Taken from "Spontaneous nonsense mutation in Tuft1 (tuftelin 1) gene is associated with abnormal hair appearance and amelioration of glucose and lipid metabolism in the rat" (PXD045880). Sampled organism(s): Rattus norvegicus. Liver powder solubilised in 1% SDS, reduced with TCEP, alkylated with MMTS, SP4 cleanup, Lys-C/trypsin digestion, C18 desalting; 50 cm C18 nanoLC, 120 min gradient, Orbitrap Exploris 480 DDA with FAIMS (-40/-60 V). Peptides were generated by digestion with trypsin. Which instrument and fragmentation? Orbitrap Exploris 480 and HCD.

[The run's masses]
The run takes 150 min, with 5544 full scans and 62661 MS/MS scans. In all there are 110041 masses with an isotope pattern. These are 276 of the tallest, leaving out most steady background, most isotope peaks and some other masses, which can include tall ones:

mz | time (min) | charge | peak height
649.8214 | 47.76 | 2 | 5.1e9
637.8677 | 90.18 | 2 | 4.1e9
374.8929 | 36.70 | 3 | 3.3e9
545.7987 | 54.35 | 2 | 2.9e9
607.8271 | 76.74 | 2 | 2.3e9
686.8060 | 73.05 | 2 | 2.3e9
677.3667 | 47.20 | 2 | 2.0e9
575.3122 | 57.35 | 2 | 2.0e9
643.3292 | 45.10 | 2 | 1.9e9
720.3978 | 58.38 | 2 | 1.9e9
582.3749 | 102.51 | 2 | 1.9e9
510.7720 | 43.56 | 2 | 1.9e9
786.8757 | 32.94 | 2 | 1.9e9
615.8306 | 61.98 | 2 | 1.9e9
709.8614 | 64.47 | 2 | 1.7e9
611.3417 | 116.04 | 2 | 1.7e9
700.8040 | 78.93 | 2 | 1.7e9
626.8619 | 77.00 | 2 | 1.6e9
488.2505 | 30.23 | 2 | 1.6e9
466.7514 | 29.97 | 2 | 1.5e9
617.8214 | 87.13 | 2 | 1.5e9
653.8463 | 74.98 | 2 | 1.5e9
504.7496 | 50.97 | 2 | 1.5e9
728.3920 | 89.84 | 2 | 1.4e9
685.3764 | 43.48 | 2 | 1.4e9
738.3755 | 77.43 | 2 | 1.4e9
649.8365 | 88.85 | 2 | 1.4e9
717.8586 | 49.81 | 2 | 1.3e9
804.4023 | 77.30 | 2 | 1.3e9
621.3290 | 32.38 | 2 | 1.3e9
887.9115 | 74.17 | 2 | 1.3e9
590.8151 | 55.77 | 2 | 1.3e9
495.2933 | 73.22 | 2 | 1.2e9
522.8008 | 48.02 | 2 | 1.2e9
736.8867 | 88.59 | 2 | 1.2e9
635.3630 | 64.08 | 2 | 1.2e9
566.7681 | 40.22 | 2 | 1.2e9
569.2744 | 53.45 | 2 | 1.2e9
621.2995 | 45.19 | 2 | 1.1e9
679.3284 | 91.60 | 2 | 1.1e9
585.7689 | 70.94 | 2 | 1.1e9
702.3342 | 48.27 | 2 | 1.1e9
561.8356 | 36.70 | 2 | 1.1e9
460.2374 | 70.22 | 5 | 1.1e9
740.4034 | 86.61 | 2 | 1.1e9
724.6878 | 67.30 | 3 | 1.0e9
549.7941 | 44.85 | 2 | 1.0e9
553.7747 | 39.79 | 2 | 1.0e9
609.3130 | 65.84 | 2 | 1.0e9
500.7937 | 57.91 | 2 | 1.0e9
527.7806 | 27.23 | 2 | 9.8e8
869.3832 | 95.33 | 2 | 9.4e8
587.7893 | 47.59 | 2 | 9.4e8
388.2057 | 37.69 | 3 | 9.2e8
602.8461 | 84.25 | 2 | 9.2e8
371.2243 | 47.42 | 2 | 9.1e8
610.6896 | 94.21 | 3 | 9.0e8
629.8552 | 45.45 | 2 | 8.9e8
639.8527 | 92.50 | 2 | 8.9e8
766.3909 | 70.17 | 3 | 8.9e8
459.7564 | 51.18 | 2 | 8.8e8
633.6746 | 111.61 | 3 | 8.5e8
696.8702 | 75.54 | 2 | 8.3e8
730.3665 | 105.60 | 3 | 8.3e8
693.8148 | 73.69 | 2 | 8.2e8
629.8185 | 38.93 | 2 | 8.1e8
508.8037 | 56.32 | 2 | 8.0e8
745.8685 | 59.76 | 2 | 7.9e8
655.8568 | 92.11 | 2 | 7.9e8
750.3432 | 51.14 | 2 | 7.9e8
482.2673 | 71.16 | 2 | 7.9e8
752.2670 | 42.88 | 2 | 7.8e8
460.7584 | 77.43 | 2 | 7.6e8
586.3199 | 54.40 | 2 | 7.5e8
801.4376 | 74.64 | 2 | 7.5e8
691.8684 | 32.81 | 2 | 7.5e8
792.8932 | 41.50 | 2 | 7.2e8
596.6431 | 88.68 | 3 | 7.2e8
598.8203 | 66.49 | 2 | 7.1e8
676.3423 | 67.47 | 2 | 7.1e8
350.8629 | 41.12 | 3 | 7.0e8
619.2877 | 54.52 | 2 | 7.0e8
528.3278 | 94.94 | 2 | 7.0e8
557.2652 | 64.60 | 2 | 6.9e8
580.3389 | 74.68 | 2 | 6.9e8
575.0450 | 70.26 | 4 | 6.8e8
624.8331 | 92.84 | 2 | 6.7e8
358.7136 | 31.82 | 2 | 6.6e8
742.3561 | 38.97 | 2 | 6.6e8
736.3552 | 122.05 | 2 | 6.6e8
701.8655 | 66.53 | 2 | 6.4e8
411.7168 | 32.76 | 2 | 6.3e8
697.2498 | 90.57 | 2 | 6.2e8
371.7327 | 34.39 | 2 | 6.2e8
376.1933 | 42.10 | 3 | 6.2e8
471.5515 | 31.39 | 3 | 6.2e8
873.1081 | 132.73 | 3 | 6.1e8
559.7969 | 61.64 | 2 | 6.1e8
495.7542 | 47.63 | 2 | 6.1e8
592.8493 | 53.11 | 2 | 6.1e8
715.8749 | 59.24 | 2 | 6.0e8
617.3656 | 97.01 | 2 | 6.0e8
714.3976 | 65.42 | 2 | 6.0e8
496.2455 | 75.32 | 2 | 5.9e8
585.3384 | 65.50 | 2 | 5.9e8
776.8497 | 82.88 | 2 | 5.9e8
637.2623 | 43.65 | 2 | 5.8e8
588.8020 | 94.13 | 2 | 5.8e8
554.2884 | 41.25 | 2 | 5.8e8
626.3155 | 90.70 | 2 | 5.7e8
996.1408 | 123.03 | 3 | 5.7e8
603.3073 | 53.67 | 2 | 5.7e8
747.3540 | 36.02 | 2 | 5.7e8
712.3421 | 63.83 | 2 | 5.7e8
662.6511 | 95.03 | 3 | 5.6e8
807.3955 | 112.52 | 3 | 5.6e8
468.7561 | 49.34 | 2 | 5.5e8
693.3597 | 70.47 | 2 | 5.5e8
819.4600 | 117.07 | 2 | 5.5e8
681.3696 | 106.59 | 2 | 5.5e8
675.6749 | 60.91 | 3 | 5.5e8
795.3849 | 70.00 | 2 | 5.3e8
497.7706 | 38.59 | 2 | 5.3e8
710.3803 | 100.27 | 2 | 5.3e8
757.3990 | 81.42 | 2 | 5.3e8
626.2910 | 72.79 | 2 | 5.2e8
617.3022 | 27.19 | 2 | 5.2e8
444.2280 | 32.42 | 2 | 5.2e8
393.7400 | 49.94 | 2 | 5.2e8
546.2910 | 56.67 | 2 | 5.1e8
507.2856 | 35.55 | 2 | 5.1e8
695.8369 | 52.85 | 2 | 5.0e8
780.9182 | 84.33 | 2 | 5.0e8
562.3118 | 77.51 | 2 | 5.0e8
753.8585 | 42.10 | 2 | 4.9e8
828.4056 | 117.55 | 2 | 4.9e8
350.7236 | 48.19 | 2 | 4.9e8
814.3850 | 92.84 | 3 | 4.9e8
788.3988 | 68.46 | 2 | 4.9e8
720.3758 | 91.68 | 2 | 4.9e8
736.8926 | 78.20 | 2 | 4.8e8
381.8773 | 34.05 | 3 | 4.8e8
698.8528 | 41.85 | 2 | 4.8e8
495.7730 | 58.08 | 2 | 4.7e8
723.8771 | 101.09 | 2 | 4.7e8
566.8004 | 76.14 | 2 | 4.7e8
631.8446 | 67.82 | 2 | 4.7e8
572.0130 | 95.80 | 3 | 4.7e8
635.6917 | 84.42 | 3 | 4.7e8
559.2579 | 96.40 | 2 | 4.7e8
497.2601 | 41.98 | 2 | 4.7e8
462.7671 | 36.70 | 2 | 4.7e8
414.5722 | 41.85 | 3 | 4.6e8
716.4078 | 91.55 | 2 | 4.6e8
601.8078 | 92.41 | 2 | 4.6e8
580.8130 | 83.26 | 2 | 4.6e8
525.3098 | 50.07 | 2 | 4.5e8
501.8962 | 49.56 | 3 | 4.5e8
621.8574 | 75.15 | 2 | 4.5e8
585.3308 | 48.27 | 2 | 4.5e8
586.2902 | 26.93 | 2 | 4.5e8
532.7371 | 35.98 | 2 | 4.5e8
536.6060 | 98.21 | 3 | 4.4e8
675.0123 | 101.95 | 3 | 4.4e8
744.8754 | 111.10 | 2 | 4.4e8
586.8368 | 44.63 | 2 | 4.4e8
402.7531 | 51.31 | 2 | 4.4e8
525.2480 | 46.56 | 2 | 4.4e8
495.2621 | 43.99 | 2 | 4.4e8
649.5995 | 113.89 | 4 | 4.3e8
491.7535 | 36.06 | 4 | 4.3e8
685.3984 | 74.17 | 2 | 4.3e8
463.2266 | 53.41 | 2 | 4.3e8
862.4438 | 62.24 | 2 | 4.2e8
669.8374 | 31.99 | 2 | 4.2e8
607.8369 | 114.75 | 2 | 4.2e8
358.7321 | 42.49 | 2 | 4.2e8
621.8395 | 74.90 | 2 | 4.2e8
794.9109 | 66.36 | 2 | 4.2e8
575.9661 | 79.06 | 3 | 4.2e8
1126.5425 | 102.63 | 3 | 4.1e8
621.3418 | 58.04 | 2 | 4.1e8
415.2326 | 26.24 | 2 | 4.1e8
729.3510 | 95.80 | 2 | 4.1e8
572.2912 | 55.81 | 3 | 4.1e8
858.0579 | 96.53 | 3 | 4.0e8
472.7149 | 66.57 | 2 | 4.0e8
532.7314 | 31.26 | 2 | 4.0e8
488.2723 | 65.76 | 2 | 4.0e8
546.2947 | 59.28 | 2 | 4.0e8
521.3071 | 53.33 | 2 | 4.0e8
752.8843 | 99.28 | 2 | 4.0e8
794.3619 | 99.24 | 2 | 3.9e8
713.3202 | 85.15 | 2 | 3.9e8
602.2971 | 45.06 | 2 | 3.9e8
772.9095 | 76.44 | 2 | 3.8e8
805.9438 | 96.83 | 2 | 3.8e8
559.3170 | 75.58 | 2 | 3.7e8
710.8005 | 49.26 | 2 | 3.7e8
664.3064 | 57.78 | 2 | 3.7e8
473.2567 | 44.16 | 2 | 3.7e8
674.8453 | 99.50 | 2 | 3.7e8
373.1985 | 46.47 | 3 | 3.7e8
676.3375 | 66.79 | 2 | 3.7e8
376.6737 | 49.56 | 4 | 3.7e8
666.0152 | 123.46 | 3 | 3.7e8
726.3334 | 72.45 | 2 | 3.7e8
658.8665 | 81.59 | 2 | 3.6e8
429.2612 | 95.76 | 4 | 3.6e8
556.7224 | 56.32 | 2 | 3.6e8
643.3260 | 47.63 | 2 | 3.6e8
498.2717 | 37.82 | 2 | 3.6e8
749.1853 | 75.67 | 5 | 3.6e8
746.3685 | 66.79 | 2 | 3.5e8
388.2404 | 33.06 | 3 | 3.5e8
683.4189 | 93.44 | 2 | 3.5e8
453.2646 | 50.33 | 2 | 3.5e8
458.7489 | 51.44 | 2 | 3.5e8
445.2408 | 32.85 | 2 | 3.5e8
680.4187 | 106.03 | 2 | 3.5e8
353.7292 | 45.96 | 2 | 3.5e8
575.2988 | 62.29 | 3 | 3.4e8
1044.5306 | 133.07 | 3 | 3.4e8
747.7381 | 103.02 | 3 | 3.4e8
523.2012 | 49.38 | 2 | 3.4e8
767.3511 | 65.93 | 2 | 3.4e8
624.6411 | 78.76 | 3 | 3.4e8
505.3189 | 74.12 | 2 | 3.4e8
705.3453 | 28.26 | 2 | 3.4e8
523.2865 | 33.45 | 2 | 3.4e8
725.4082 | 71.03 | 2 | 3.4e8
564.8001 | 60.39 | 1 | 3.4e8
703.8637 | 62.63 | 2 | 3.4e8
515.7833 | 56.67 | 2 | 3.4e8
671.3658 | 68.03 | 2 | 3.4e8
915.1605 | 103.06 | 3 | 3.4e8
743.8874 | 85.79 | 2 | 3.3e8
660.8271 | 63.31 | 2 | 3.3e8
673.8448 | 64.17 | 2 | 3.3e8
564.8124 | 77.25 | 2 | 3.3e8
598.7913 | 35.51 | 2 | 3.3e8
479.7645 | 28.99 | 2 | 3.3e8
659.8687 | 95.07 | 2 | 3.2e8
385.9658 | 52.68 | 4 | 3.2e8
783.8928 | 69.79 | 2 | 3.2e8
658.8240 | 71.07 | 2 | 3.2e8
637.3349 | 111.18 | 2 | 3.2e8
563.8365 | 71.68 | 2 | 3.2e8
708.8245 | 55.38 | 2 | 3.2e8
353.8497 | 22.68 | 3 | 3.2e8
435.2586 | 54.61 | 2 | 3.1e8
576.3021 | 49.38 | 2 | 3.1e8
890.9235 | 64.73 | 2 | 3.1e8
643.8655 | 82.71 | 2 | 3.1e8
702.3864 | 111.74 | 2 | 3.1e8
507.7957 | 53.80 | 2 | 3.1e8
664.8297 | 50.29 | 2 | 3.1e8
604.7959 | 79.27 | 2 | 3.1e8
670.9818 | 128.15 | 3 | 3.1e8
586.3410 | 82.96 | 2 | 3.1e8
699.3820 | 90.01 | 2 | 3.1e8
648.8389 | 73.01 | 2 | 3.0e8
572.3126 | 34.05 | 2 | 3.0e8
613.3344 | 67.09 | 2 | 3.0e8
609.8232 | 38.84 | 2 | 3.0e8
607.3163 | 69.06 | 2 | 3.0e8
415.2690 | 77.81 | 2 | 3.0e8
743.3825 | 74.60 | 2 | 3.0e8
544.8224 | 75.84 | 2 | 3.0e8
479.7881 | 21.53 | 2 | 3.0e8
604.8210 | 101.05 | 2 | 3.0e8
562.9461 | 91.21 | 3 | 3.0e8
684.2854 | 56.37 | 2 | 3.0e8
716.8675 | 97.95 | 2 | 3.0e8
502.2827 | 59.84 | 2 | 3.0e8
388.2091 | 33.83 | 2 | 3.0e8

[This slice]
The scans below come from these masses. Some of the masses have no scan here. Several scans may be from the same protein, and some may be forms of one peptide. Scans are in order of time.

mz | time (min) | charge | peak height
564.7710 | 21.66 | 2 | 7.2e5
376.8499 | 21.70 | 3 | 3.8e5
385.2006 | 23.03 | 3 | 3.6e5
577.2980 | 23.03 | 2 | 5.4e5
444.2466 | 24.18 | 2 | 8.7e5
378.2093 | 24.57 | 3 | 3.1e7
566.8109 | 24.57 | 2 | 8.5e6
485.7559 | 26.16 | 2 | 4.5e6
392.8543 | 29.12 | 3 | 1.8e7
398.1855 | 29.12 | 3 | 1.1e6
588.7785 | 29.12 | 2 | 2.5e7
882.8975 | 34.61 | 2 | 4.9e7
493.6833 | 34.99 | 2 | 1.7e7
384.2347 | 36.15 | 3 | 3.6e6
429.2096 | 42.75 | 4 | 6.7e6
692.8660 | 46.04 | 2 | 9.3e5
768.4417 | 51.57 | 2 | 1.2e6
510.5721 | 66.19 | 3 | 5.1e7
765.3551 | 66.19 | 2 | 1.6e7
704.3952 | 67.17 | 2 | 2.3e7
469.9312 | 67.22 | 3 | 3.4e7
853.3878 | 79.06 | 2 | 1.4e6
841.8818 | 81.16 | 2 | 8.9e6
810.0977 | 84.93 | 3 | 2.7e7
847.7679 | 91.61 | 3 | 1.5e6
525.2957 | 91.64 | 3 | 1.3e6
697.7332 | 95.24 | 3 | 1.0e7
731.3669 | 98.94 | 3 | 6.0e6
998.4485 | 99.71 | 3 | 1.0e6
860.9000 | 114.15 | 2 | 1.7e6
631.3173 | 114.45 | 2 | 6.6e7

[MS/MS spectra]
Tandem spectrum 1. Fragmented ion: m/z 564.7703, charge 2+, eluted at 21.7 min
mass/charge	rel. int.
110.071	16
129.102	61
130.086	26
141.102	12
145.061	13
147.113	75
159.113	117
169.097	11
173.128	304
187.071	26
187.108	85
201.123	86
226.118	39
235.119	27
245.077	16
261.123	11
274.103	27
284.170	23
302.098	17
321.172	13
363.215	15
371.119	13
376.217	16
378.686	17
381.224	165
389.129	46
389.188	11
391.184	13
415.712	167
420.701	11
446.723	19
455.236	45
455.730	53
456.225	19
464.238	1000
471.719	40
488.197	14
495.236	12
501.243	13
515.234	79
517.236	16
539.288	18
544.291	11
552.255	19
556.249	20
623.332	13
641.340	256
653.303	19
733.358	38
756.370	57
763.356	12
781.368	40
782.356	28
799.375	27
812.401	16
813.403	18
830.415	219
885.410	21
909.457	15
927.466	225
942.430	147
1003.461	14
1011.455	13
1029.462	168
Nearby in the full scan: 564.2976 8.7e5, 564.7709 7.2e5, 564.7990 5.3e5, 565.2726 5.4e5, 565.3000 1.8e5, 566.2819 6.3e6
Leading candidate: VSGEDPYPHK (very strong, 99%)
Fragment matches: 147.11 y1, 284.17 y2, 381.22 y3, 544.29 y4, 641.34 y5, 321.17 y5^2+, 756.37 y6, 378.69 y6^2+, 885.41 y7, 942.43 y8, 471.72 y8^2+, 1029.46 y9, 515.23 y9^2+, 187.11 b2, 488.20 b5, 129.10 y1-H2O, 130.09 y1-NH3, 363.22 y3-H2O, 1011.46 y9-H2O, 169.10 b2-H2O, 226.12 b3-H2O, 159.11 a2, 274.10 int. SGE, 302.10 int. GED, 389.13 int. SGED, 495.24 int. PYPH, 110.07 imm H

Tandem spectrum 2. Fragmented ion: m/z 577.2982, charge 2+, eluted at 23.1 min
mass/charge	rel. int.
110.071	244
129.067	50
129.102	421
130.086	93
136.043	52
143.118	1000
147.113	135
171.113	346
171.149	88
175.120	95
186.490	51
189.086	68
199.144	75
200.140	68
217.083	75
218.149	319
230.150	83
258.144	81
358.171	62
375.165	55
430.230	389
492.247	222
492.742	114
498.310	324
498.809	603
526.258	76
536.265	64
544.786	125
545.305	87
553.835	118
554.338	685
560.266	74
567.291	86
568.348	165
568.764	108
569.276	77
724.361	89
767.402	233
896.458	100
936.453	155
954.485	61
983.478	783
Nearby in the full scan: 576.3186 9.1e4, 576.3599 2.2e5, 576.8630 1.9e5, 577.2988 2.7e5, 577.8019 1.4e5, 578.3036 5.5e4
Leading candidate: AVSESLHPDAK (very strong, 99%)
Fragment matches: 147.11 y1, 218.15 y2, 430.23 y4, 567.29 y5, 767.40 y7, 896.46 y8, 983.48 y9, 492.25 y9^2+, 171.11 b2, 258.14 b3, 724.36 b7, 936.45 b9, 129.10 y1-H2O, 130.09 y1-NH3, 200.14 y2-H2O, 143.12 a2, 230.15 a3, 189.09 int. SE-CO, 217.08 int. SE, 110.07 imm H

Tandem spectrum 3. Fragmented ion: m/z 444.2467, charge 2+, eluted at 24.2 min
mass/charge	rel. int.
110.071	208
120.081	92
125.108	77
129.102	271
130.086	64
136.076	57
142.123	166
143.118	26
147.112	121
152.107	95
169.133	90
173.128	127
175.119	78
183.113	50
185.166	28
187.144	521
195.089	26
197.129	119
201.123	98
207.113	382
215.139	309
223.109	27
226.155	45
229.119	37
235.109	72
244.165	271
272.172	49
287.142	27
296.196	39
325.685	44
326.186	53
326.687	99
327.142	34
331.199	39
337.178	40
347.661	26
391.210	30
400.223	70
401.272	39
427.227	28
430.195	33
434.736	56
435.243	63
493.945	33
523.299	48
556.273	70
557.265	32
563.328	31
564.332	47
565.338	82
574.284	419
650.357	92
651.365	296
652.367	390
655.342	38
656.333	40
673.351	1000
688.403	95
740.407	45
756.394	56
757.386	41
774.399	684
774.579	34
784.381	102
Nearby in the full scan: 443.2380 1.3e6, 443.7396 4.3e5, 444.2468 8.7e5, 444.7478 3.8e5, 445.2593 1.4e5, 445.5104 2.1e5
Leading candidate: LTVENSPK (strong, 95%)
Fragment matches: 147.11 y1, 244.17 y2, 331.20 y3, 574.28 y5, 673.35 y6, 337.18 y6^2+, 774.40 y7, 215.14 b2, 129.10 y1-H2O, 130.09 y1-NH3, 226.16 y2-H2O, 427.23 y4-H2O, 556.27 y5-H2O, 655.34 y6-H2O, 756.39 y7-H2O, 197.13 b2-H2O, 296.20 b3-H2O, 187.14 a2, 435.24 precursor-H2O^2+, 173.13 int. TV-CO, 183.11 int. TV-H2O, 201.12 int. TV, 229.12 int. VE, 430.20 int. VENS

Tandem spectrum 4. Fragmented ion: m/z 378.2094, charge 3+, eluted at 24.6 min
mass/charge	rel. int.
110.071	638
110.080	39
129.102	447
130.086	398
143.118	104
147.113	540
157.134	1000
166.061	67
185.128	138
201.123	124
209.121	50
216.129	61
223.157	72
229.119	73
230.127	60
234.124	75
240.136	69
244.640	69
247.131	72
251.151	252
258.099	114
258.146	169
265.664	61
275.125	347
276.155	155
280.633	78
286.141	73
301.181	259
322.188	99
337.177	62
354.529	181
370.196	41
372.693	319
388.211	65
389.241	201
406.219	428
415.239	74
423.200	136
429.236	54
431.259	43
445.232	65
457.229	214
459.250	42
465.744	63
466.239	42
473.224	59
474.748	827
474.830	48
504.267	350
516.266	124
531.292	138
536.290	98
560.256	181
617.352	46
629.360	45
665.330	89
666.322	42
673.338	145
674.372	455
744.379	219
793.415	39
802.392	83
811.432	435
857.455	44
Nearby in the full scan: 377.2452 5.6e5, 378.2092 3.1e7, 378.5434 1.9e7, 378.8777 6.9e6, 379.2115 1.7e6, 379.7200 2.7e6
Leading candidate: ALHHGIDLEK (very strong, 99%)
Fragment matches: 147.11 y1, 276.16 y2, 389.24 y3, 504.27 y4, 617.35 y5, 674.37 y6, 811.43 y7, 406.22 y7^2+, 474.75 y8^2+, 531.29 y9^2+, 354.53 y9^3+, 185.13 b2, 322.19 b3, 459.25 b4, 230.13 b4^2+, 516.27 b5, 744.38 b7, 372.69 b7^2+, 857.46 b8, 429.24 b8^2+, 129.10 y1-H2O, 130.09 y1-NH3, 258.15 y2-H2O, 793.42 y7-H2O, 465.74 y8-H2O^2+, 466.24 y8-NH3^2+, 157.13 a2, 201.12 int. ID-CO, 223.16 int. LH-CO, 229.12 int. ID, 247.13 int. HH-CO, 251.15 int. LH, 275.13 int. HH, 286.14 int. GID, 388.21 int. LHH, 423.20 int. HGID, 445.23 int. LHHG, 110.07 imm H

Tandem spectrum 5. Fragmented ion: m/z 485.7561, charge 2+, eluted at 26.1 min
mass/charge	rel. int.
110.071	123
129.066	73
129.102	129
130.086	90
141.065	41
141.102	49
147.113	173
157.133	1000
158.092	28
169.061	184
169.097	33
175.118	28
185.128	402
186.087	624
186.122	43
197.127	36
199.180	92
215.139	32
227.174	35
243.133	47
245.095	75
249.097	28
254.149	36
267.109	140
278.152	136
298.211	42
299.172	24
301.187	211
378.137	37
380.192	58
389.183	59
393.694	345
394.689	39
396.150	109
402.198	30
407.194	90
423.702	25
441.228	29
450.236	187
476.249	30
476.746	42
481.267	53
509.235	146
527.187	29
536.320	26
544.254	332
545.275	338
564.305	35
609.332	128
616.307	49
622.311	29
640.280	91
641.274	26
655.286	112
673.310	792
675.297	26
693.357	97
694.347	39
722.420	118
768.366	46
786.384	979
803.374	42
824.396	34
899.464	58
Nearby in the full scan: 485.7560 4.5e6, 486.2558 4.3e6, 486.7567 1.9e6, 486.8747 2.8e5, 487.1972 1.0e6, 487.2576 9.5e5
Leading candidate: ALIEHEMK (very strong, 99%)
Fragment matches: 147.11 y1, 278.15 y2, 407.19 y3, 544.25 y4, 786.38 y6, 393.69 y6^2+, 899.46 y7, 450.24 y7^2+, 185.13 b2, 298.21 b3, 693.36 b6, 824.40 b7, 129.10 y1-H2O, 130.09 y1-NH3, 389.18 y3-H2O, 655.29 y5-H2O, 768.37 y6-H2O, 441.23 y7-H2O^2+, 157.13 a2, 476.75 precursor-H2O^2+, 199.18 int. LI-CO, 215.14 int. IE-CO, 227.17 int. LI, 243.13 int. IE, 249.10 int. EH-H2O, 267.11 int. EH, 378.14 int. EHE-H2O, 380.19 int. IEH, 396.15 int. EHE, 509.24 int. IEHE, 110.07 imm H

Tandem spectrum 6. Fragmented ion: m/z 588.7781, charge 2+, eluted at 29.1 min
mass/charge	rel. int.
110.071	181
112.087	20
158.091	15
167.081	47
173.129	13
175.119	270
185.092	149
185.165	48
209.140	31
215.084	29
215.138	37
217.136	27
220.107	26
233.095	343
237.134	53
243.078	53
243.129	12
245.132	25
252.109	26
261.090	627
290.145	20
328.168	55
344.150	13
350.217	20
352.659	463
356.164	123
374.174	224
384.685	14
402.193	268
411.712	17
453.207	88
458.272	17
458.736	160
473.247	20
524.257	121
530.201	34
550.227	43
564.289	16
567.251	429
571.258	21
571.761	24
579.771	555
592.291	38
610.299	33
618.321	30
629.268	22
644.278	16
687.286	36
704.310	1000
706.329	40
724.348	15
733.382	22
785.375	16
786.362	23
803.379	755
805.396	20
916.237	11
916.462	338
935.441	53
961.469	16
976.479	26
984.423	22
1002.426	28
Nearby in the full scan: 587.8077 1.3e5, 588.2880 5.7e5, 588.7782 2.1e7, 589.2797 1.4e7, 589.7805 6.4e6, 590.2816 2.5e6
Leading candidate: EMIVHNYDR (very strong, 99%)
Fragment matches: 175.12 y1, 290.15 y2, 453.21 y3, 567.25 y4, 704.31 y5, 352.66 y5^2+, 803.38 y6, 402.19 y6^2+, 916.46 y7, 458.74 y7^2+, 524.26 y8^2+, 261.09 b2, 374.17 b3, 473.25 b4, 610.30 b5, 724.35 b6, 1002.43 b8, 158.09 y1-NH3, 550.23 y4-NH3, 687.29 y5-NH3, 785.38 y6-H2O, 243.08 b2-H2O, 356.16 b3-H2O, 592.29 b5-H2O, 706.33 b6-H2O, 984.42 b8-H2O, 233.10 a2, 579.77 precursor-H2O^2+, 209.14 int. VH-CO, 217.14 int. MI-CO, 237.13 int. VH, 245.13 int. MI, 252.11 int. HN, 350.22 int. IVH, 530.20 int. HNYD, 110.07 imm H, 112.09 imm R-NH3

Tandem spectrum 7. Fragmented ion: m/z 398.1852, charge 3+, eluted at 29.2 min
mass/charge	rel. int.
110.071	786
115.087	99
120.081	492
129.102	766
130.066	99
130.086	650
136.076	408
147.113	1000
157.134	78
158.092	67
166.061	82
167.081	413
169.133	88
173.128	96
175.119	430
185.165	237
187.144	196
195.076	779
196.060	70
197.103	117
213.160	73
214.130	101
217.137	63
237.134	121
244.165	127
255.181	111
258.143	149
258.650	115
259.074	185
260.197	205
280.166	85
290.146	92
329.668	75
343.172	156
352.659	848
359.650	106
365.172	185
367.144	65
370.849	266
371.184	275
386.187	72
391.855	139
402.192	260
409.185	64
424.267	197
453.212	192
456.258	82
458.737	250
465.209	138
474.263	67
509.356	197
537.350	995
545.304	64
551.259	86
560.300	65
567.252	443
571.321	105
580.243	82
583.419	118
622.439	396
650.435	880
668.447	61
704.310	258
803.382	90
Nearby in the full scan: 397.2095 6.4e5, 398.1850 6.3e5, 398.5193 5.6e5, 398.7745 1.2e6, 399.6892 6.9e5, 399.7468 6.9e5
Compared with scan 6, this peptide measures about 15.99 Da heavier. Recurring here: that scan's y2, y3, y4, y5, y5^2+, y6, y6^2+ and y7^2+.
Leading candidate: EM[Oxidation]IVHNYDR (very strong, 99%)
Fragment matches: 175.12 y1, 290.15 y2, 453.21 y3, 567.25 y4, 704.31 y5, 352.66 y5^2+, 803.38 y6, 402.19 y6^2+, 458.74 y7^2+, 158.09 y1-NH3, 259.07 b2-H2O, 110.07 imm H, 136.08 imm Y

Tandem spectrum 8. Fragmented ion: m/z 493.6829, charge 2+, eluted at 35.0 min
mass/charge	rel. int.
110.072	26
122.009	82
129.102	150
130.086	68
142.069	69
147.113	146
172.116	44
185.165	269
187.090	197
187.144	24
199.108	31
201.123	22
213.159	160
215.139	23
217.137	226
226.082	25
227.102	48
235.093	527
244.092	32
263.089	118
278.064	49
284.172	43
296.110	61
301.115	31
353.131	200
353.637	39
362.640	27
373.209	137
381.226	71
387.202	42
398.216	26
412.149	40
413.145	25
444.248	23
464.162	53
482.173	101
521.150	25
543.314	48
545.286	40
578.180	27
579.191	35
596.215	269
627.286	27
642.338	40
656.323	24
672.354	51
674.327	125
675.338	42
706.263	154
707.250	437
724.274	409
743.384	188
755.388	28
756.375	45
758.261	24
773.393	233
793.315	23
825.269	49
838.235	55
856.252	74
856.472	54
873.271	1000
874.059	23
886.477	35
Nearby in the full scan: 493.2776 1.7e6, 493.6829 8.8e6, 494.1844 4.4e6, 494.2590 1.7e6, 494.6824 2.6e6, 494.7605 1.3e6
Leading candidate: LC[Methylthio]QNEGC[Methylthio]K (very strong, 99%)
Fragment matches: 147.11 y1, 296.11 y2, 353.13 y3, 482.17 y4, 596.22 y5, 724.27 y6, 362.64 y6^2+, 873.27 y7, 263.09 b2, 129.10 y1-H2O, 130.09 y1-NH3, 464.16 y4-H2O, 579.19 y5-NH3, 706.26 y6-H2O, 707.25 y6-NH3, 353.64 y6-H2O^2+, 856.25 y7-NH3, 235.09 a2, 226.08 int. NE-H2O, 244.09 int. NE, 278.06 int. C[Methylthio]Q, 301.12 int. NEG, 521.15 int. C[Methylthio]QNE
Apparently also in the isolation window: VLVEFNHK, charge 2, m/z 493.28; its peaks: 213.16 b2, 284.17 y2, 398.22 y3, 545.29 y4, 674.33 y5, 773.39 y6, 886.48 y7

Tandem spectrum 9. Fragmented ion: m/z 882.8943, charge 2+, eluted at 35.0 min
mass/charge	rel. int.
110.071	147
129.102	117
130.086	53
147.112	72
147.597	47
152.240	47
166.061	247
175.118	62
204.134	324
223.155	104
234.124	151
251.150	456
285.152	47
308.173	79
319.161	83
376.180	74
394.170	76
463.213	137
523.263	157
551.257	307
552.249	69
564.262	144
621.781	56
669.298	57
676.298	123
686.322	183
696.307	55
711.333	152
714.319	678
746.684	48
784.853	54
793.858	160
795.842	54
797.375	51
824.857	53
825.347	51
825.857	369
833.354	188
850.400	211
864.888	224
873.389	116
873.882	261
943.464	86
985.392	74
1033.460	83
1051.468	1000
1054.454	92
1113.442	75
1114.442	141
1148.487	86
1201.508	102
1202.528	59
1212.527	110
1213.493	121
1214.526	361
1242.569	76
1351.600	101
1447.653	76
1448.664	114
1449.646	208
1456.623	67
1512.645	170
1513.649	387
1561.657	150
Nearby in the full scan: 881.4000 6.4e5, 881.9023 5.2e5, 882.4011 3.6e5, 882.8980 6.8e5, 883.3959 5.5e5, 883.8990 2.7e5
Leading candidate: VGQEHYPNEFTSGDGK (very strong, 99%)
Fragment matches: 147.11 y1, 204.13 y2, 319.16 y3, 376.18 y4, 463.21 y5, 564.26 y6, 711.33 y7, 1051.47 y10, 1214.53 y11, 1351.60 y12, 676.30 y12^2+, 833.35 y15^2+, 285.15 b3, 551.26 b5, 714.32 b6, 1054.45 b9, 1201.51 b10, 1561.66 b14, 130.09 y1-NH3, 1033.46 y10-H2O, 795.84 y14-H2O^2+, 824.86 y15-NH3^2+, 696.31 b6-H2O, 129.10 a2, 523.26 a5, 686.32 a6, 873.88 precursor-H2O^2+, 110.07 imm H

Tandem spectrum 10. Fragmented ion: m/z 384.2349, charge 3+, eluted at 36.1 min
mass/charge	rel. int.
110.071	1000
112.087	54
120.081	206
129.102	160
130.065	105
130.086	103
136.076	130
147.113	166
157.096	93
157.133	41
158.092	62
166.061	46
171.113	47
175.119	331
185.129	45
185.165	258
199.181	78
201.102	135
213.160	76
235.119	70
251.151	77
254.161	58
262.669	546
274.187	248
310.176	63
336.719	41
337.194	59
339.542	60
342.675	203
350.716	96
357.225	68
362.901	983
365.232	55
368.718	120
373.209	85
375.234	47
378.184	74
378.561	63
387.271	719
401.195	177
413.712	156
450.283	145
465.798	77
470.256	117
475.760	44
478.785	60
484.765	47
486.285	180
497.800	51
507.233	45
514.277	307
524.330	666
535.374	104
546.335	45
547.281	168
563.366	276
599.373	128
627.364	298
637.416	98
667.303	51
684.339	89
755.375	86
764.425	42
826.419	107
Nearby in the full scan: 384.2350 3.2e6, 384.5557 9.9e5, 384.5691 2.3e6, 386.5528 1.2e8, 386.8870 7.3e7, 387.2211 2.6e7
Leading candidate: RPM[Oxidation]LLHLVR (very strong, 99%)
Fragment matches: 175.12 y1, 274.19 y2, 387.27 y3, 524.33 y4, 262.67 y4^2+, 637.42 y5, 497.80 y8^2+, 254.16 b2, 401.20 b3, 201.10 b3^2+, 514.28 b4, 627.36 b5, 764.43 b6, 158.09 y1-NH3, 465.80 y8-CH4SO^2+, 450.28 b4-CH4SO, 563.37 b5-CH4SO, 486.29 a4, 599.37 a5, 362.90 precursor-CH4SO^3+, 378.56 precursor-NH3^3+, 185.17 int. LV-CO, 213.16 int. LV, 251.15 int. LH, 110.07 imm H, 112.09 imm R-NH3

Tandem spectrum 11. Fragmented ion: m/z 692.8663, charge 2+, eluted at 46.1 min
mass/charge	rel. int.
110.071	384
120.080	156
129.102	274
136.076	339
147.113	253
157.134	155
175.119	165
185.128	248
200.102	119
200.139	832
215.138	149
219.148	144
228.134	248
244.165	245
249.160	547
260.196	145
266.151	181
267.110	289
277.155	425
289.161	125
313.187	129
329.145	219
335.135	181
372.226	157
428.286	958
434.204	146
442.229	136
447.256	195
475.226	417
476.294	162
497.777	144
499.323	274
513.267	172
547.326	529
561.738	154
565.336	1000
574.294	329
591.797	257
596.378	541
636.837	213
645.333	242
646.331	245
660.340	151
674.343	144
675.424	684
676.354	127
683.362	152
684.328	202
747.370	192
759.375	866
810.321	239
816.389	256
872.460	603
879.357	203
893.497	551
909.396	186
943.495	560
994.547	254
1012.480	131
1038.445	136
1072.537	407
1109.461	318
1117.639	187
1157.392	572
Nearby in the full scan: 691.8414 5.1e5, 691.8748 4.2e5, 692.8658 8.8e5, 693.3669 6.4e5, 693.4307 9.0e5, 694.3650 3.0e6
Leading candidate: LAQEAINAVGEGGR (very strong, 99%)
Fragment matches: 175.12 y1, 289.16 y3, 475.23 y5, 574.29 y6, 645.33 y7, 759.38 y8, 872.46 y9, 943.50 y10, 1072.54 y11, 185.13 b2, 313.19 b3, 442.23 b4, 513.27 b5, 591.80 y12-H2O^2+, 157.13 a2, 228.13 int. AVG, 329.15 int. AQE

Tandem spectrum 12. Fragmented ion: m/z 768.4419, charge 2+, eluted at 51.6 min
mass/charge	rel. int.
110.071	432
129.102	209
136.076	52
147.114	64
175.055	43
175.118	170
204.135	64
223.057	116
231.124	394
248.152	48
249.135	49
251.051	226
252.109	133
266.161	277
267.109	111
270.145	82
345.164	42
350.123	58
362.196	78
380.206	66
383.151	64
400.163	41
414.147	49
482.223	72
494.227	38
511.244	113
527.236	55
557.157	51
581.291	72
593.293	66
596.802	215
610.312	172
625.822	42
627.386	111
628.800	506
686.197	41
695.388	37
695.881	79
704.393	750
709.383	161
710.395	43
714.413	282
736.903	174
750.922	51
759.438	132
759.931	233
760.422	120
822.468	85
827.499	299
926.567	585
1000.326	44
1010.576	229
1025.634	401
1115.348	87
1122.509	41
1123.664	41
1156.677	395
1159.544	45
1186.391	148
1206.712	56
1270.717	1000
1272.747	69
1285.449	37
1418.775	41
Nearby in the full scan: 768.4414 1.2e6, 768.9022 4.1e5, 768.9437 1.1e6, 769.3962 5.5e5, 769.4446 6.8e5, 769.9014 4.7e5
Leading candidate: KHNMVVISPILER (very strong, 99%)
Fragment matches: 175.12 y1, 627.39 y5, 714.41 y6, 827.50 y7, 926.57 y8, 1025.63 y9, 1156.68 y10, 1270.72 y11, 704.39 y12^2+, 266.16 b2, 380.21 b3, 511.24 b4, 610.31 b5, 709.38 b6, 822.47 b7, 695.39 y12-H2O^2+, 695.88 y12-NH3^2+, 248.15 b2-H2O, 249.14 b2-NH3, 362.20 b3-H2O, 759.44 precursor-H2O^2+, 759.93 precursor-NH3^2+, 252.11 int. HN, 383.15 int. HNM, 110.07 imm H

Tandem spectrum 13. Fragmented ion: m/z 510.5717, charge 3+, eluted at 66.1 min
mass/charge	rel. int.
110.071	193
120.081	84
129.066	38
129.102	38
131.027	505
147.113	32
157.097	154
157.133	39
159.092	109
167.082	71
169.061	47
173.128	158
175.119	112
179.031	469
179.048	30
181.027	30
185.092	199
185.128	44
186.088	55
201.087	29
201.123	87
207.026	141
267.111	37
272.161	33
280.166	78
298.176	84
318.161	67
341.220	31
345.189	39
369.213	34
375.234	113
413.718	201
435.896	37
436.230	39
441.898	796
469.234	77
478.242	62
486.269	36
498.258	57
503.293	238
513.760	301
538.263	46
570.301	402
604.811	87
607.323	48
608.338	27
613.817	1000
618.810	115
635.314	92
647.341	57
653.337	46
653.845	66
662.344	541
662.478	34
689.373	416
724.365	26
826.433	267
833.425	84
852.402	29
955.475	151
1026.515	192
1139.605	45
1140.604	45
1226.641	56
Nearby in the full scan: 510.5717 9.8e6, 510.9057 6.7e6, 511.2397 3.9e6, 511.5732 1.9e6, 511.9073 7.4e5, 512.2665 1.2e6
Leading candidate: GC[Methylthio]PSLAEHWQSIR (very strong, 99%)
Fragment matches: 175.12 y1, 375.23 y3, 503.29 y4, 689.37 y5, 345.19 y5^2+, 826.43 y6, 413.72 y6^2+, 955.48 y7, 478.24 y7^2+, 1026.52 y8, 513.76 y8^2+, 1139.61 y9, 570.30 y9^2+, 1226.64 y10, 613.82 y10^2+, 662.34 y11^2+, 441.90 y11^3+, 207.03 b2, 486.27 y4-NH3, 469.23 y7-H2O^2+, 604.81 y10-H2O^2+, 653.34 y11-H2O^2+, 179.03 a2, 157.10 int. PS-CO, 157.13 int. LA-CO, 167.08 int. PS-H2O, 173.13 int. SL-CO, 185.09 int. PS, 185.13 int. LA, 201.09 int. AE, 201.12 int. SL, 267.11 int. EH, 272.16 int. SLA, 280.17 int. PSL-H2O, 298.18 int. PSL, 369.21 int. PSLA, 498.26 int. PSLAE, 635.31 int. PSLAEH, 110.07 imm H, 159.09 imm W, 653.85 y11-H2O^2+ isotope, 1140.60 y9 isotope

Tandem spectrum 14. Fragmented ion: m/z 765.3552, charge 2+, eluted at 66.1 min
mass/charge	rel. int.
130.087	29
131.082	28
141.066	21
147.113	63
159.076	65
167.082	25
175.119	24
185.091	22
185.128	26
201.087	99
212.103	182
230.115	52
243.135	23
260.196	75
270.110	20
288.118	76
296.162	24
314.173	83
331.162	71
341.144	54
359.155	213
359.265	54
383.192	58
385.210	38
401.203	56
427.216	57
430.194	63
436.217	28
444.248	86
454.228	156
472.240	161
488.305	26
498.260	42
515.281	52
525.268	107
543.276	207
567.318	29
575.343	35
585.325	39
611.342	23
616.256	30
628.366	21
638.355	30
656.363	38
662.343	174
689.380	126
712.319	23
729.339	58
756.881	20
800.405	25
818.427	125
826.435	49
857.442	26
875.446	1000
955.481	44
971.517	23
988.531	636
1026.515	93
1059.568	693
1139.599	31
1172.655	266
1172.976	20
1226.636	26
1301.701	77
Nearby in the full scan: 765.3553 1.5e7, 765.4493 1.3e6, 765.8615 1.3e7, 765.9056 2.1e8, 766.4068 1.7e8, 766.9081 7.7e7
Same neutral mass as scan 13, at another charge and at about the same time. Recurring here: scan 13's y1, y5, y6, y7, y8, y9, y10 and y11^2+.
Leading candidate: GC[Methylthio]PSLAEHWQSIR (strong, 90%)
Fragment matches: 175.12 y1, 689.38 y5, 826.44 y6, 955.48 y7, 1026.52 y8, 1139.60 y9, 1226.64 y10, 662.34 y11^2+

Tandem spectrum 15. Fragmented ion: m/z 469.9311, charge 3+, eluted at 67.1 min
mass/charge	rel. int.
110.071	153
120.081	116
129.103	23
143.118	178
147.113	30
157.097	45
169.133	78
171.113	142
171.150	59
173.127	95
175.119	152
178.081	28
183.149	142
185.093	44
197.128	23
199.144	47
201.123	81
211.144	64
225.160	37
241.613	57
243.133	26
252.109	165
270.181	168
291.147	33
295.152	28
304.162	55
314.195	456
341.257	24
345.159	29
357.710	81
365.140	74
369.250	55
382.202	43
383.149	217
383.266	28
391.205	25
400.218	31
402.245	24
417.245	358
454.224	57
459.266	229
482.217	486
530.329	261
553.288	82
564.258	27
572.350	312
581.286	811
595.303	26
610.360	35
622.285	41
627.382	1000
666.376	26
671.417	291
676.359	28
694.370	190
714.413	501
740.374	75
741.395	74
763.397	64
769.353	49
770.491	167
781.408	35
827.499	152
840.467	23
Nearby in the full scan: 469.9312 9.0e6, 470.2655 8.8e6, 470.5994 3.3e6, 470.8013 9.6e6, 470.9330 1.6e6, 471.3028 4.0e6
Relative to scan 12, this peptide measures about 128.10 Da lighter. Shared peaks include scan 12's y1, y5, y6 and y7. Shifted by that mass: scan 12's b3 to 252.11 (b2 here), b4 to 383.15 (b3 here), b5 to 482.22 (b4 here), b6 to 581.29 (b5 here), b7 to 694.37 (b6 here).
Leading candidate: HNMVVISPILER (very strong, 99%)
Fragment matches: 175.12 y1, 304.16 y2, 417.25 y3, 530.33 y4, 627.38 y5, 314.20 y5^2+, 714.41 y6, 357.71 y6^2+, 827.50 y7, 252.11 b2, 383.15 b3, 482.22 b4, 241.61 b4^2+, 581.29 b5, 291.15 b5^2+, 694.37 b6, 781.41 b7, 391.21 b7^2+, 400.22 y3-NH3, 610.36 y5-NH3, 365.14 b3-H2O, 564.26 b5-NH3, 676.36 b6-H2O, 763.40 b7-H2O, 382.20 b7-H2O^2+, 454.22 a4, 553.29 a5, 666.38 a6, 157.10 int. SP-CO, 171.15 int. VV-CO, 173.13 int. IS-CO, 183.15 int. PI-CO, 185.09 int. SP, 199.14 int. VV, 201.12 int. IS, 211.14 int. PI, 243.13 int. LE, 345.16 int. NMV, 110.07 imm H
Apparently also in the isolation window: GIVVLGINR, charge 2, m/z 470.80; its peaks: 171.11 b2, 270.18 b3, 369.25 b4, 402.25 y3, 459.27 y4, 572.35 y5, 671.42 y6, 770.49 y7

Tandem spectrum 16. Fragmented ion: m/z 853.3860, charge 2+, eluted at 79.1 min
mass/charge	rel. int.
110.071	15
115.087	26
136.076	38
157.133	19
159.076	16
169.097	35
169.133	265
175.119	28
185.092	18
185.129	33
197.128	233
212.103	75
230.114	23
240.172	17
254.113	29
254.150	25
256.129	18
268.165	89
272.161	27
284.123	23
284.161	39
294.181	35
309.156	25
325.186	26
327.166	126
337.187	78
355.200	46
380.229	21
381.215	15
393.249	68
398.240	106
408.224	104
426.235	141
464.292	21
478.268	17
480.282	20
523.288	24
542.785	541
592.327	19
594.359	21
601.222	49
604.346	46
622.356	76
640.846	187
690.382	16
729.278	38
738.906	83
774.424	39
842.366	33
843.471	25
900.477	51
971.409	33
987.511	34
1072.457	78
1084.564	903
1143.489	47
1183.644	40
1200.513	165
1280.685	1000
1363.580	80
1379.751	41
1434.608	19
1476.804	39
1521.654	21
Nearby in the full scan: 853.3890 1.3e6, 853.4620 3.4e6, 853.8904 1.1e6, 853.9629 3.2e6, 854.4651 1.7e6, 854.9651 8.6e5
Leading candidate: LASAYGATELQGYC[Methylthio]GR (strong, 90%)
Fragment matches: 175.12 y1, 601.22 y5, 729.28 y6, 842.37 y7, 971.41 y8, 1072.46 y9, 1143.49 y10, 1200.51 y11, 1363.58 y12, 1434.61 y13, 1521.65 y14, 185.13 b2, 272.16 b3, 254.15 b3-H2O, 325.19 b4-H2O, 157.13 a2, 136.08 imm Y
Apparently also in the isolation window: ASAPVPVPSGPSEELLR, charge 2, m/z 853.46; its peaks: 159.08 b2, 230.11 b3, 327.17 b4, 426.24 b5, 523.29 b6, 622.36 b7, 900.48 y8, 987.51 y9, 1084.56 y10, 1280.69 y12, 1379.75 y13, 1476.80 y14

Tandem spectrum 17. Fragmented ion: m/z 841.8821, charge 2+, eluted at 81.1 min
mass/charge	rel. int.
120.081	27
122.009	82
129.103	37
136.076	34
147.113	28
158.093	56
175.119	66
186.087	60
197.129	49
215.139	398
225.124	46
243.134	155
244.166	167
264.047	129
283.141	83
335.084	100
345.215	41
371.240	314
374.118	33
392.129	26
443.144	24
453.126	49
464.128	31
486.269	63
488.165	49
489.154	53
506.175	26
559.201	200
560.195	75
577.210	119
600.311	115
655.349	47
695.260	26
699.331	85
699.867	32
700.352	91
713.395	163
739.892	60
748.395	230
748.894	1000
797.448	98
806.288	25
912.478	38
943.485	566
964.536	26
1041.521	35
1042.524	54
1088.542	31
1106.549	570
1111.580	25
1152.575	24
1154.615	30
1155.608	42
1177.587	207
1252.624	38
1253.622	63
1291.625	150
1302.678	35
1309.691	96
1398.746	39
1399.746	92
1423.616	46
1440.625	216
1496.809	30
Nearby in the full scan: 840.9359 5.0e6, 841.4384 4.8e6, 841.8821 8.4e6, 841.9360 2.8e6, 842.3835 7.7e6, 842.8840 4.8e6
Leading candidate: EIC[Methylthio]NAYTELNDPVR (very strong, 99%)
Fragment matches: 175.12 y1, 371.24 y3, 486.27 y4, 600.31 y5, 713.40 y6, 943.49 y8, 1106.55 y9, 1177.59 y10, 1291.63 y11, 1440.63 y12, 243.13 b2, 392.13 b3, 506.18 b4, 577.21 b5, 158.09 y1-NH3, 1088.54 y9-H2O, 225.12 b2-H2O, 374.12 b3-H2O, 488.17 b4-H2O, 559.20 b5-H2O, 215.14 a2, 197.13 int. PV, 264.05 int. C[Methylthio]N, 335.08 int. C[Methylthio]NA, 136.08 imm Y
Apparently also in the isolation window: NAPPFLEDPNQLTPK, charge 2, m/z 840.94; its peaks: 147.11 y1, 186.09 b2, 244.17 y2, 283.14 b3, 345.22 y3, 797.45 y7, 912.48 y8, 1041.52 y9

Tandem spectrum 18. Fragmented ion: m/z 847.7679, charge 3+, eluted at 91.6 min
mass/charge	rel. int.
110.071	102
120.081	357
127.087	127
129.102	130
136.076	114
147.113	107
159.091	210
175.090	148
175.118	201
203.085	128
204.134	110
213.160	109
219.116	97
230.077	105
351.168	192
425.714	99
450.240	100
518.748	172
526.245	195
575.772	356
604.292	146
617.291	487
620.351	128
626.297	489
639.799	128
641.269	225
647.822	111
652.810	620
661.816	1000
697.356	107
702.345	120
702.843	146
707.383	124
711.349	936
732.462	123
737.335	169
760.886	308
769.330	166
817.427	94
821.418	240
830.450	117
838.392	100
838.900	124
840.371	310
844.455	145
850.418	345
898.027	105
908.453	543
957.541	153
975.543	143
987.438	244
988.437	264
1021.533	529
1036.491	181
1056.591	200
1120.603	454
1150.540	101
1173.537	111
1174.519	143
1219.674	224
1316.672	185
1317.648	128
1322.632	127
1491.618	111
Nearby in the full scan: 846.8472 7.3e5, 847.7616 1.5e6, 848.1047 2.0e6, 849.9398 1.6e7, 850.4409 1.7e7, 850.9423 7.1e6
Leading candidate: DRDHGGVLWNTAVVISNSGLVM[Oxidation]GK (very strong, 99%)
Fragment matches: 147.11 y1, 204.13 y2, 351.17 y3, 450.24 y4, 620.35 y6, 707.38 y7, 821.42 y8, 908.45 y9, 1021.53 y10, 1120.60 y11, 1219.67 y12, 737.34 b7, 850.42 b8, 425.71 b8^2+, 1036.49 b9, 518.75 b9^2+, 1150.54 b10, 575.77 b10^2+, 626.30 b11^2+, 1322.63 b12, 661.82 b12^2+, 711.35 b13^2+, 760.89 b14^2+, 817.43 b15^2+, 129.10 y1-H2O, 844.46 y9-CH4SO, 957.54 y10-CH4SO, 617.29 b11-H2O^2+, 652.81 b12-H2O^2+, 702.35 b13-H2O^2+, 702.84 b13-NH3^2+, 213.16 int. VL, 110.07 imm H, 159.09 imm W

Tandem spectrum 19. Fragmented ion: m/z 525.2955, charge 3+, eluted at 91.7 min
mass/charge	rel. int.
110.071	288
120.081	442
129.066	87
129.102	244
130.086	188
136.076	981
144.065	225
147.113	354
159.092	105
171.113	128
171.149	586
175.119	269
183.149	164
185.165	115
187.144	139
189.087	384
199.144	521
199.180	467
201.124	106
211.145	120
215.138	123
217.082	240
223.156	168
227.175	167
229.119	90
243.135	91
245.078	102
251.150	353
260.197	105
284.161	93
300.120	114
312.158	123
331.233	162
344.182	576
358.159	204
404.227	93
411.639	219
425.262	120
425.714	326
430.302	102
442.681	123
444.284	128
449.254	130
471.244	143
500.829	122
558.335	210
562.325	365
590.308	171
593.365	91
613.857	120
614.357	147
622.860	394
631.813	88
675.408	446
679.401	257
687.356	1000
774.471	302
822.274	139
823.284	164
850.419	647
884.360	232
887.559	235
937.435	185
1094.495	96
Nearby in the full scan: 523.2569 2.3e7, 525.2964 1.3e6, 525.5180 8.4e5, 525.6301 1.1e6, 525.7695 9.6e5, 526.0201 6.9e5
Leading candidate: DTIEDILVLHLHR (very strong, 99%)
Fragment matches: 175.12 y1, 425.26 y3, 562.33 y4, 675.41 y5, 774.47 y6, 887.56 y7, 444.28 y7^2+, 500.83 y8^2+, 558.34 y9^2+, 622.86 y10^2+, 679.40 y11^2+, 217.08 b2, 613.86 y10-H2O^2+, 614.36 y10-NH3^2+, 312.16 b3-H2O, 189.09 a2, 344.18 int. TIE, 358.16 int. IED, 471.24 int. IEDI, 110.07 imm H

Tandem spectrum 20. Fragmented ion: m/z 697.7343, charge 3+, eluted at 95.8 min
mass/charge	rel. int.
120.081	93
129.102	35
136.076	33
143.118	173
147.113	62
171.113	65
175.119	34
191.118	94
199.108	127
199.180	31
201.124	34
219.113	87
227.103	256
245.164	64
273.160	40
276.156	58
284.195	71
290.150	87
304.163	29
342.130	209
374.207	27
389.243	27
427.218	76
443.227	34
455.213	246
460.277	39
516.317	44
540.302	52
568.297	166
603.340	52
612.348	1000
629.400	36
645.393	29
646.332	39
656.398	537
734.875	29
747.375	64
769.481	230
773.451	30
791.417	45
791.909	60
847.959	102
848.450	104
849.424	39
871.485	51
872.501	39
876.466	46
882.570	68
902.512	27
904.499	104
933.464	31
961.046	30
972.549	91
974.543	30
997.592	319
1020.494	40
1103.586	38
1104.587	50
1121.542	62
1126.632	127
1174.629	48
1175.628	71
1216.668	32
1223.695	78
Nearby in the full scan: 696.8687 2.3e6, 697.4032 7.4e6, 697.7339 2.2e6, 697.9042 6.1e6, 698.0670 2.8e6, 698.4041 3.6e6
Leading candidate: GLILLIDHSQDIQLQSGLK (strong, 90%)
Fragment matches: 147.11 y1, 645.39 y6, 773.45 y7, 734.88 y13^2+, 791.42 y14^2+, 847.96 y15^2+, 904.50 y16^2+, 603.34 y16^3+, 961.05 y17^2+, 171.11 b2, 284.20 b3, 129.10 y1-H2O, 143.12 a2

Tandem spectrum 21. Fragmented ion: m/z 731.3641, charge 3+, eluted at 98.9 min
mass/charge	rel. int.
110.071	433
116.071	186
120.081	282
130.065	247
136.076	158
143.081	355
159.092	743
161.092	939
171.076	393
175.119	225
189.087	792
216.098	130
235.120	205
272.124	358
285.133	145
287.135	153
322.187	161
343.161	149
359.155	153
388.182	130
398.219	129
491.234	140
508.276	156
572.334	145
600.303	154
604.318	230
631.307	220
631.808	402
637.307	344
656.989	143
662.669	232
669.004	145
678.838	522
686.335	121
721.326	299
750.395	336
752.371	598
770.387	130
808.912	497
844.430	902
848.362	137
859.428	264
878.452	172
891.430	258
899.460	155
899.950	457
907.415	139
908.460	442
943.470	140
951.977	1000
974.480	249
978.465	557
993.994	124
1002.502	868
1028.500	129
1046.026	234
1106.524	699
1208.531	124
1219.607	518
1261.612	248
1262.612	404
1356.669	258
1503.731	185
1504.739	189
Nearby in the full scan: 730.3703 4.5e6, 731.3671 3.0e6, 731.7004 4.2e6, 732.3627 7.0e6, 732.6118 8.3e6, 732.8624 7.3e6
Leading candidate: TSTSQAIFHLQSGIC[Methylthio]HLFR (very strong, 99%)
Fragment matches: 175.12 y1, 322.19 y2, 572.33 y4, 721.33 y5, 891.43 y7, 978.47 y8, 1106.52 y9, 1219.61 y10, 1356.67 y11, 678.84 y11^2+, 1503.73 y12, 752.37 y12^2+, 808.91 y13^2+, 844.43 y14^2+, 908.46 y15^2+, 951.98 y16^2+, 1002.50 y17^2+, 1046.03 y18^2+, 189.09 b2, 899.46 y15-H2O^2+, 899.95 y15-NH3^2+, 943.47 y16-NH3^2+, 993.99 y17-NH3^2+, 171.08 b2-H2O, 272.12 b3-H2O, 359.16 b4-H2O, 161.09 a2, 216.10 int. SQ, 285.13 int. FH, 287.14 int. SQA, 388.18 int. TSQA, 398.22 int. IFH, 110.07 imm H, 120.08 imm F, 1504.74 y12 isotope

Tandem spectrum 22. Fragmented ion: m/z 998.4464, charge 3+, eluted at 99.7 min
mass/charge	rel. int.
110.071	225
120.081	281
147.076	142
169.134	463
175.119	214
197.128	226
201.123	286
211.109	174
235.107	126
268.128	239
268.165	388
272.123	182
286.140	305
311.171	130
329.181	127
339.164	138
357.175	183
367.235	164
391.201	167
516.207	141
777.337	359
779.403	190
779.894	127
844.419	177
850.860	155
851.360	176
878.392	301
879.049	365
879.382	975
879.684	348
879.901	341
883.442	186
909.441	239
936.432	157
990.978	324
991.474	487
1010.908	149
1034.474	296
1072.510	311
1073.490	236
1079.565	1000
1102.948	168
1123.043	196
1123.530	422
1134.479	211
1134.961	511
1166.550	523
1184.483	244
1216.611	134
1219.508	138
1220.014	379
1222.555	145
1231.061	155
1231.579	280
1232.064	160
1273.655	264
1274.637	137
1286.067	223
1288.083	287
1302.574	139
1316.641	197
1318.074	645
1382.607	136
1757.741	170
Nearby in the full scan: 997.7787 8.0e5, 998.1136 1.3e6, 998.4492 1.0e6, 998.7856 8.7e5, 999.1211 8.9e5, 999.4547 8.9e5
Leading candidate: VGDFNESTYYMEGNLGHPVFQTQFGR (strong, 90%)
Fragment matches: 175.12 y1, 883.44 y7, 1079.57 y9, 1216.61 y10, 1273.66 y11, 779.40 y14^2+, 909.44 y16^2+, 990.98 y17^2+, 1072.51 y18^2+, 1123.04 y19^2+, 1166.55 y20^2+, 1231.06 y21^2+, 1288.08 y22^2+, 272.12 b3, 1222.56 y21-NH3^2+, 516.21 b5-NH3, 110.07 imm H, 120.08 imm F, 991.47 y17^2+ isotope

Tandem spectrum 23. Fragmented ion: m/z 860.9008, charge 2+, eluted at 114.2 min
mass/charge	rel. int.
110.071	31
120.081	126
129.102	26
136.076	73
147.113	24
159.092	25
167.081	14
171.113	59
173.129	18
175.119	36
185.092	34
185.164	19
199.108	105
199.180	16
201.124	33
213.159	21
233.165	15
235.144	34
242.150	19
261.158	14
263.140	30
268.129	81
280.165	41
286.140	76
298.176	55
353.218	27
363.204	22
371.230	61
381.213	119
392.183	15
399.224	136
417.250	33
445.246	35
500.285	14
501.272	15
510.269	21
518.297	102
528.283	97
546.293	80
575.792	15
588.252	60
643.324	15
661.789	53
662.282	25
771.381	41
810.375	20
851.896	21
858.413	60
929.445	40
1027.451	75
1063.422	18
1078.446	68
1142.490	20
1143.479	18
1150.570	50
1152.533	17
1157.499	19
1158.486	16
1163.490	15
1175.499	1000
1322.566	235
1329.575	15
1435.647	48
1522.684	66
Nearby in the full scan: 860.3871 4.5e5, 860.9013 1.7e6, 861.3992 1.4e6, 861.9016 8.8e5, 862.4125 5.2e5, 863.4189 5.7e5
Leading candidate: TPSLFPC[Methylthio]ASGAFSSFR (very strong, 99%)
Fragment matches: 175.12 y1, 643.32 y5, 771.38 y7, 858.41 y8, 929.45 y9, 1078.45 y10, 1175.50 y11, 588.25 y11^2+, 1322.57 y12, 661.79 y12^2+, 1435.65 y13, 1522.68 y14, 810.38 y15^2+, 199.11 b2, 286.14 b3, 399.22 b4, 546.29 b5, 1157.50 y11-H2O, 268.13 b3-H2O, 381.21 b4-H2O, 528.28 b5-H2O, 171.11 a2, 371.23 a4, 518.30 a5, 851.90 precursor-H2O^2+, 167.08 int. PS-H2O, 173.13 int. SL-CO, 185.09 int. PS, 201.12 int. SL, 233.17 int. LF-CO, 261.16 int. LF, 280.17 int. PSL-H2O, 298.18 int. PSL, 445.25 int. PSLF, 120.08 imm F

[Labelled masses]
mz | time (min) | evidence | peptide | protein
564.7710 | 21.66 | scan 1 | VSGEDPYPHK | Kars1
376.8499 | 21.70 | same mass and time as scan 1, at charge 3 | VSGEDPYPHK | Kars1
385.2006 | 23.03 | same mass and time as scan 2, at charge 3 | AVSESLHPDAK | Inpp5b
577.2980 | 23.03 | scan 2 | AVSESLHPDAK | Inpp5b
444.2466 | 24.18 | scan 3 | LTVENSPK | Denr
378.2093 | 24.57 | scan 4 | ALHHGIDLEK | Dars1
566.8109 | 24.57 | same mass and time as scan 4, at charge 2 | ALHHGIDLEK | Dars1
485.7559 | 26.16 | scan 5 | ALIEHEMK | Lypla2
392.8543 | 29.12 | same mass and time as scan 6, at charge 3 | EMIVHNYDR | Mttp
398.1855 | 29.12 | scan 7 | EM[Oxidation]IVHNYDR | Mttp
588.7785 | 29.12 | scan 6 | EMIVHNYDR | Mttp
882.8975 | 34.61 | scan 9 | VGQEHYPNEFTSGDGK | Upb1
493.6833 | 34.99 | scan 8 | LC[Methylthio]QNEGC[Methylthio]K | Mttp
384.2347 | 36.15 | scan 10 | RPM[Oxidation]LLHLVR | Mttp
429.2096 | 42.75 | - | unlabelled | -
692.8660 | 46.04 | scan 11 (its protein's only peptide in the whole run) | LAQEAINAVGEGGR | EEF1A lysine methyltransferase 1 (A6KHC3) (rests on one peptide)
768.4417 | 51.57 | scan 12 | KHNMVVISPILER | Upb1
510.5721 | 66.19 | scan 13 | GC[Methylthio]PSLAEHWQSIR | Mttp
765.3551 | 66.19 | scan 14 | GC[Methylthio]PSLAEHWQSIR | Mttp
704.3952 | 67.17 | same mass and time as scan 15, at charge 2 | HNMVVISPILER | Upb1
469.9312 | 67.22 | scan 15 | HNMVVISPILER | Upb1
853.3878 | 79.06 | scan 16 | LASAYGATELQGYC[Methylthio]GR | Lgals3bp
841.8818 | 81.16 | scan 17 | EIC[Methylthio]NAYTELNDPVR | Kars1
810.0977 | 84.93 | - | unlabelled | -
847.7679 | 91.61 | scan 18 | DRDHGGVLWNTAVVISNSGLVM[Oxidation]GK | Upb1
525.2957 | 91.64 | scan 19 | DTIEDILVLHLHR | Inpp5b
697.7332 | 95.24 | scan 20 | GLILLIDHSQDIQLQSGLK | Mttp
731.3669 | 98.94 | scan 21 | TSTSQAIFHLQSGIC[Methylthio]HLFR | Dars1
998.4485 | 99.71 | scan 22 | VGDFNESTYYMEGNLGHPVFQTQFGR | Upb1
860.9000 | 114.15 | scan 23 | TPSLFPC[Methylthio]ASGAFSSFR | Lgals3bp
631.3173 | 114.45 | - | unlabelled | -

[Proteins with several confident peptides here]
- Scans 1 and 17: 2 peptides of Lysine--tRNA ligase (Kars1, Q5XIM7). These scans cover residues 118-127 and 523-536 of its 626 residues.
- Scans 2 and 19: 2 peptides of Type II inositol 1,4,5-trisphosphate 5-phosphatase (Inpp5b, D4A2N2). These scans cover residues 408-418 and 758-770 of its 996 residues.
- Scans 4 and 21: 2 peptides of Aspartate--tRNA ligase, cytoplasmic (Dars1, P15178). These scans cover residues 189-207 and 442-451 of its 501 residues.
- Scans 6, 7, 8, 10, 13, 14 and 20: 5 peptides of Microsomal triglyceride transfer protein large subunit (Mttp, D4A1W8). These scans cover residues 121-129, 300-312, 439-446, 599-607 and 730-748 of its 896 residues.
- Scans 9, 12, 15, 18 and 22: 5 peptides of Beta-ureidopropionase (Upb1, Q03248). These scans cover residues 157-193, 202-227 and 289-304 of its 393 residues.
- Scans 16 and 23: 2 peptides of Galectin-3-binding protein (Lgals3bp, O70513). These scans cover residues 230-245 and 544-559 of its 574 residues.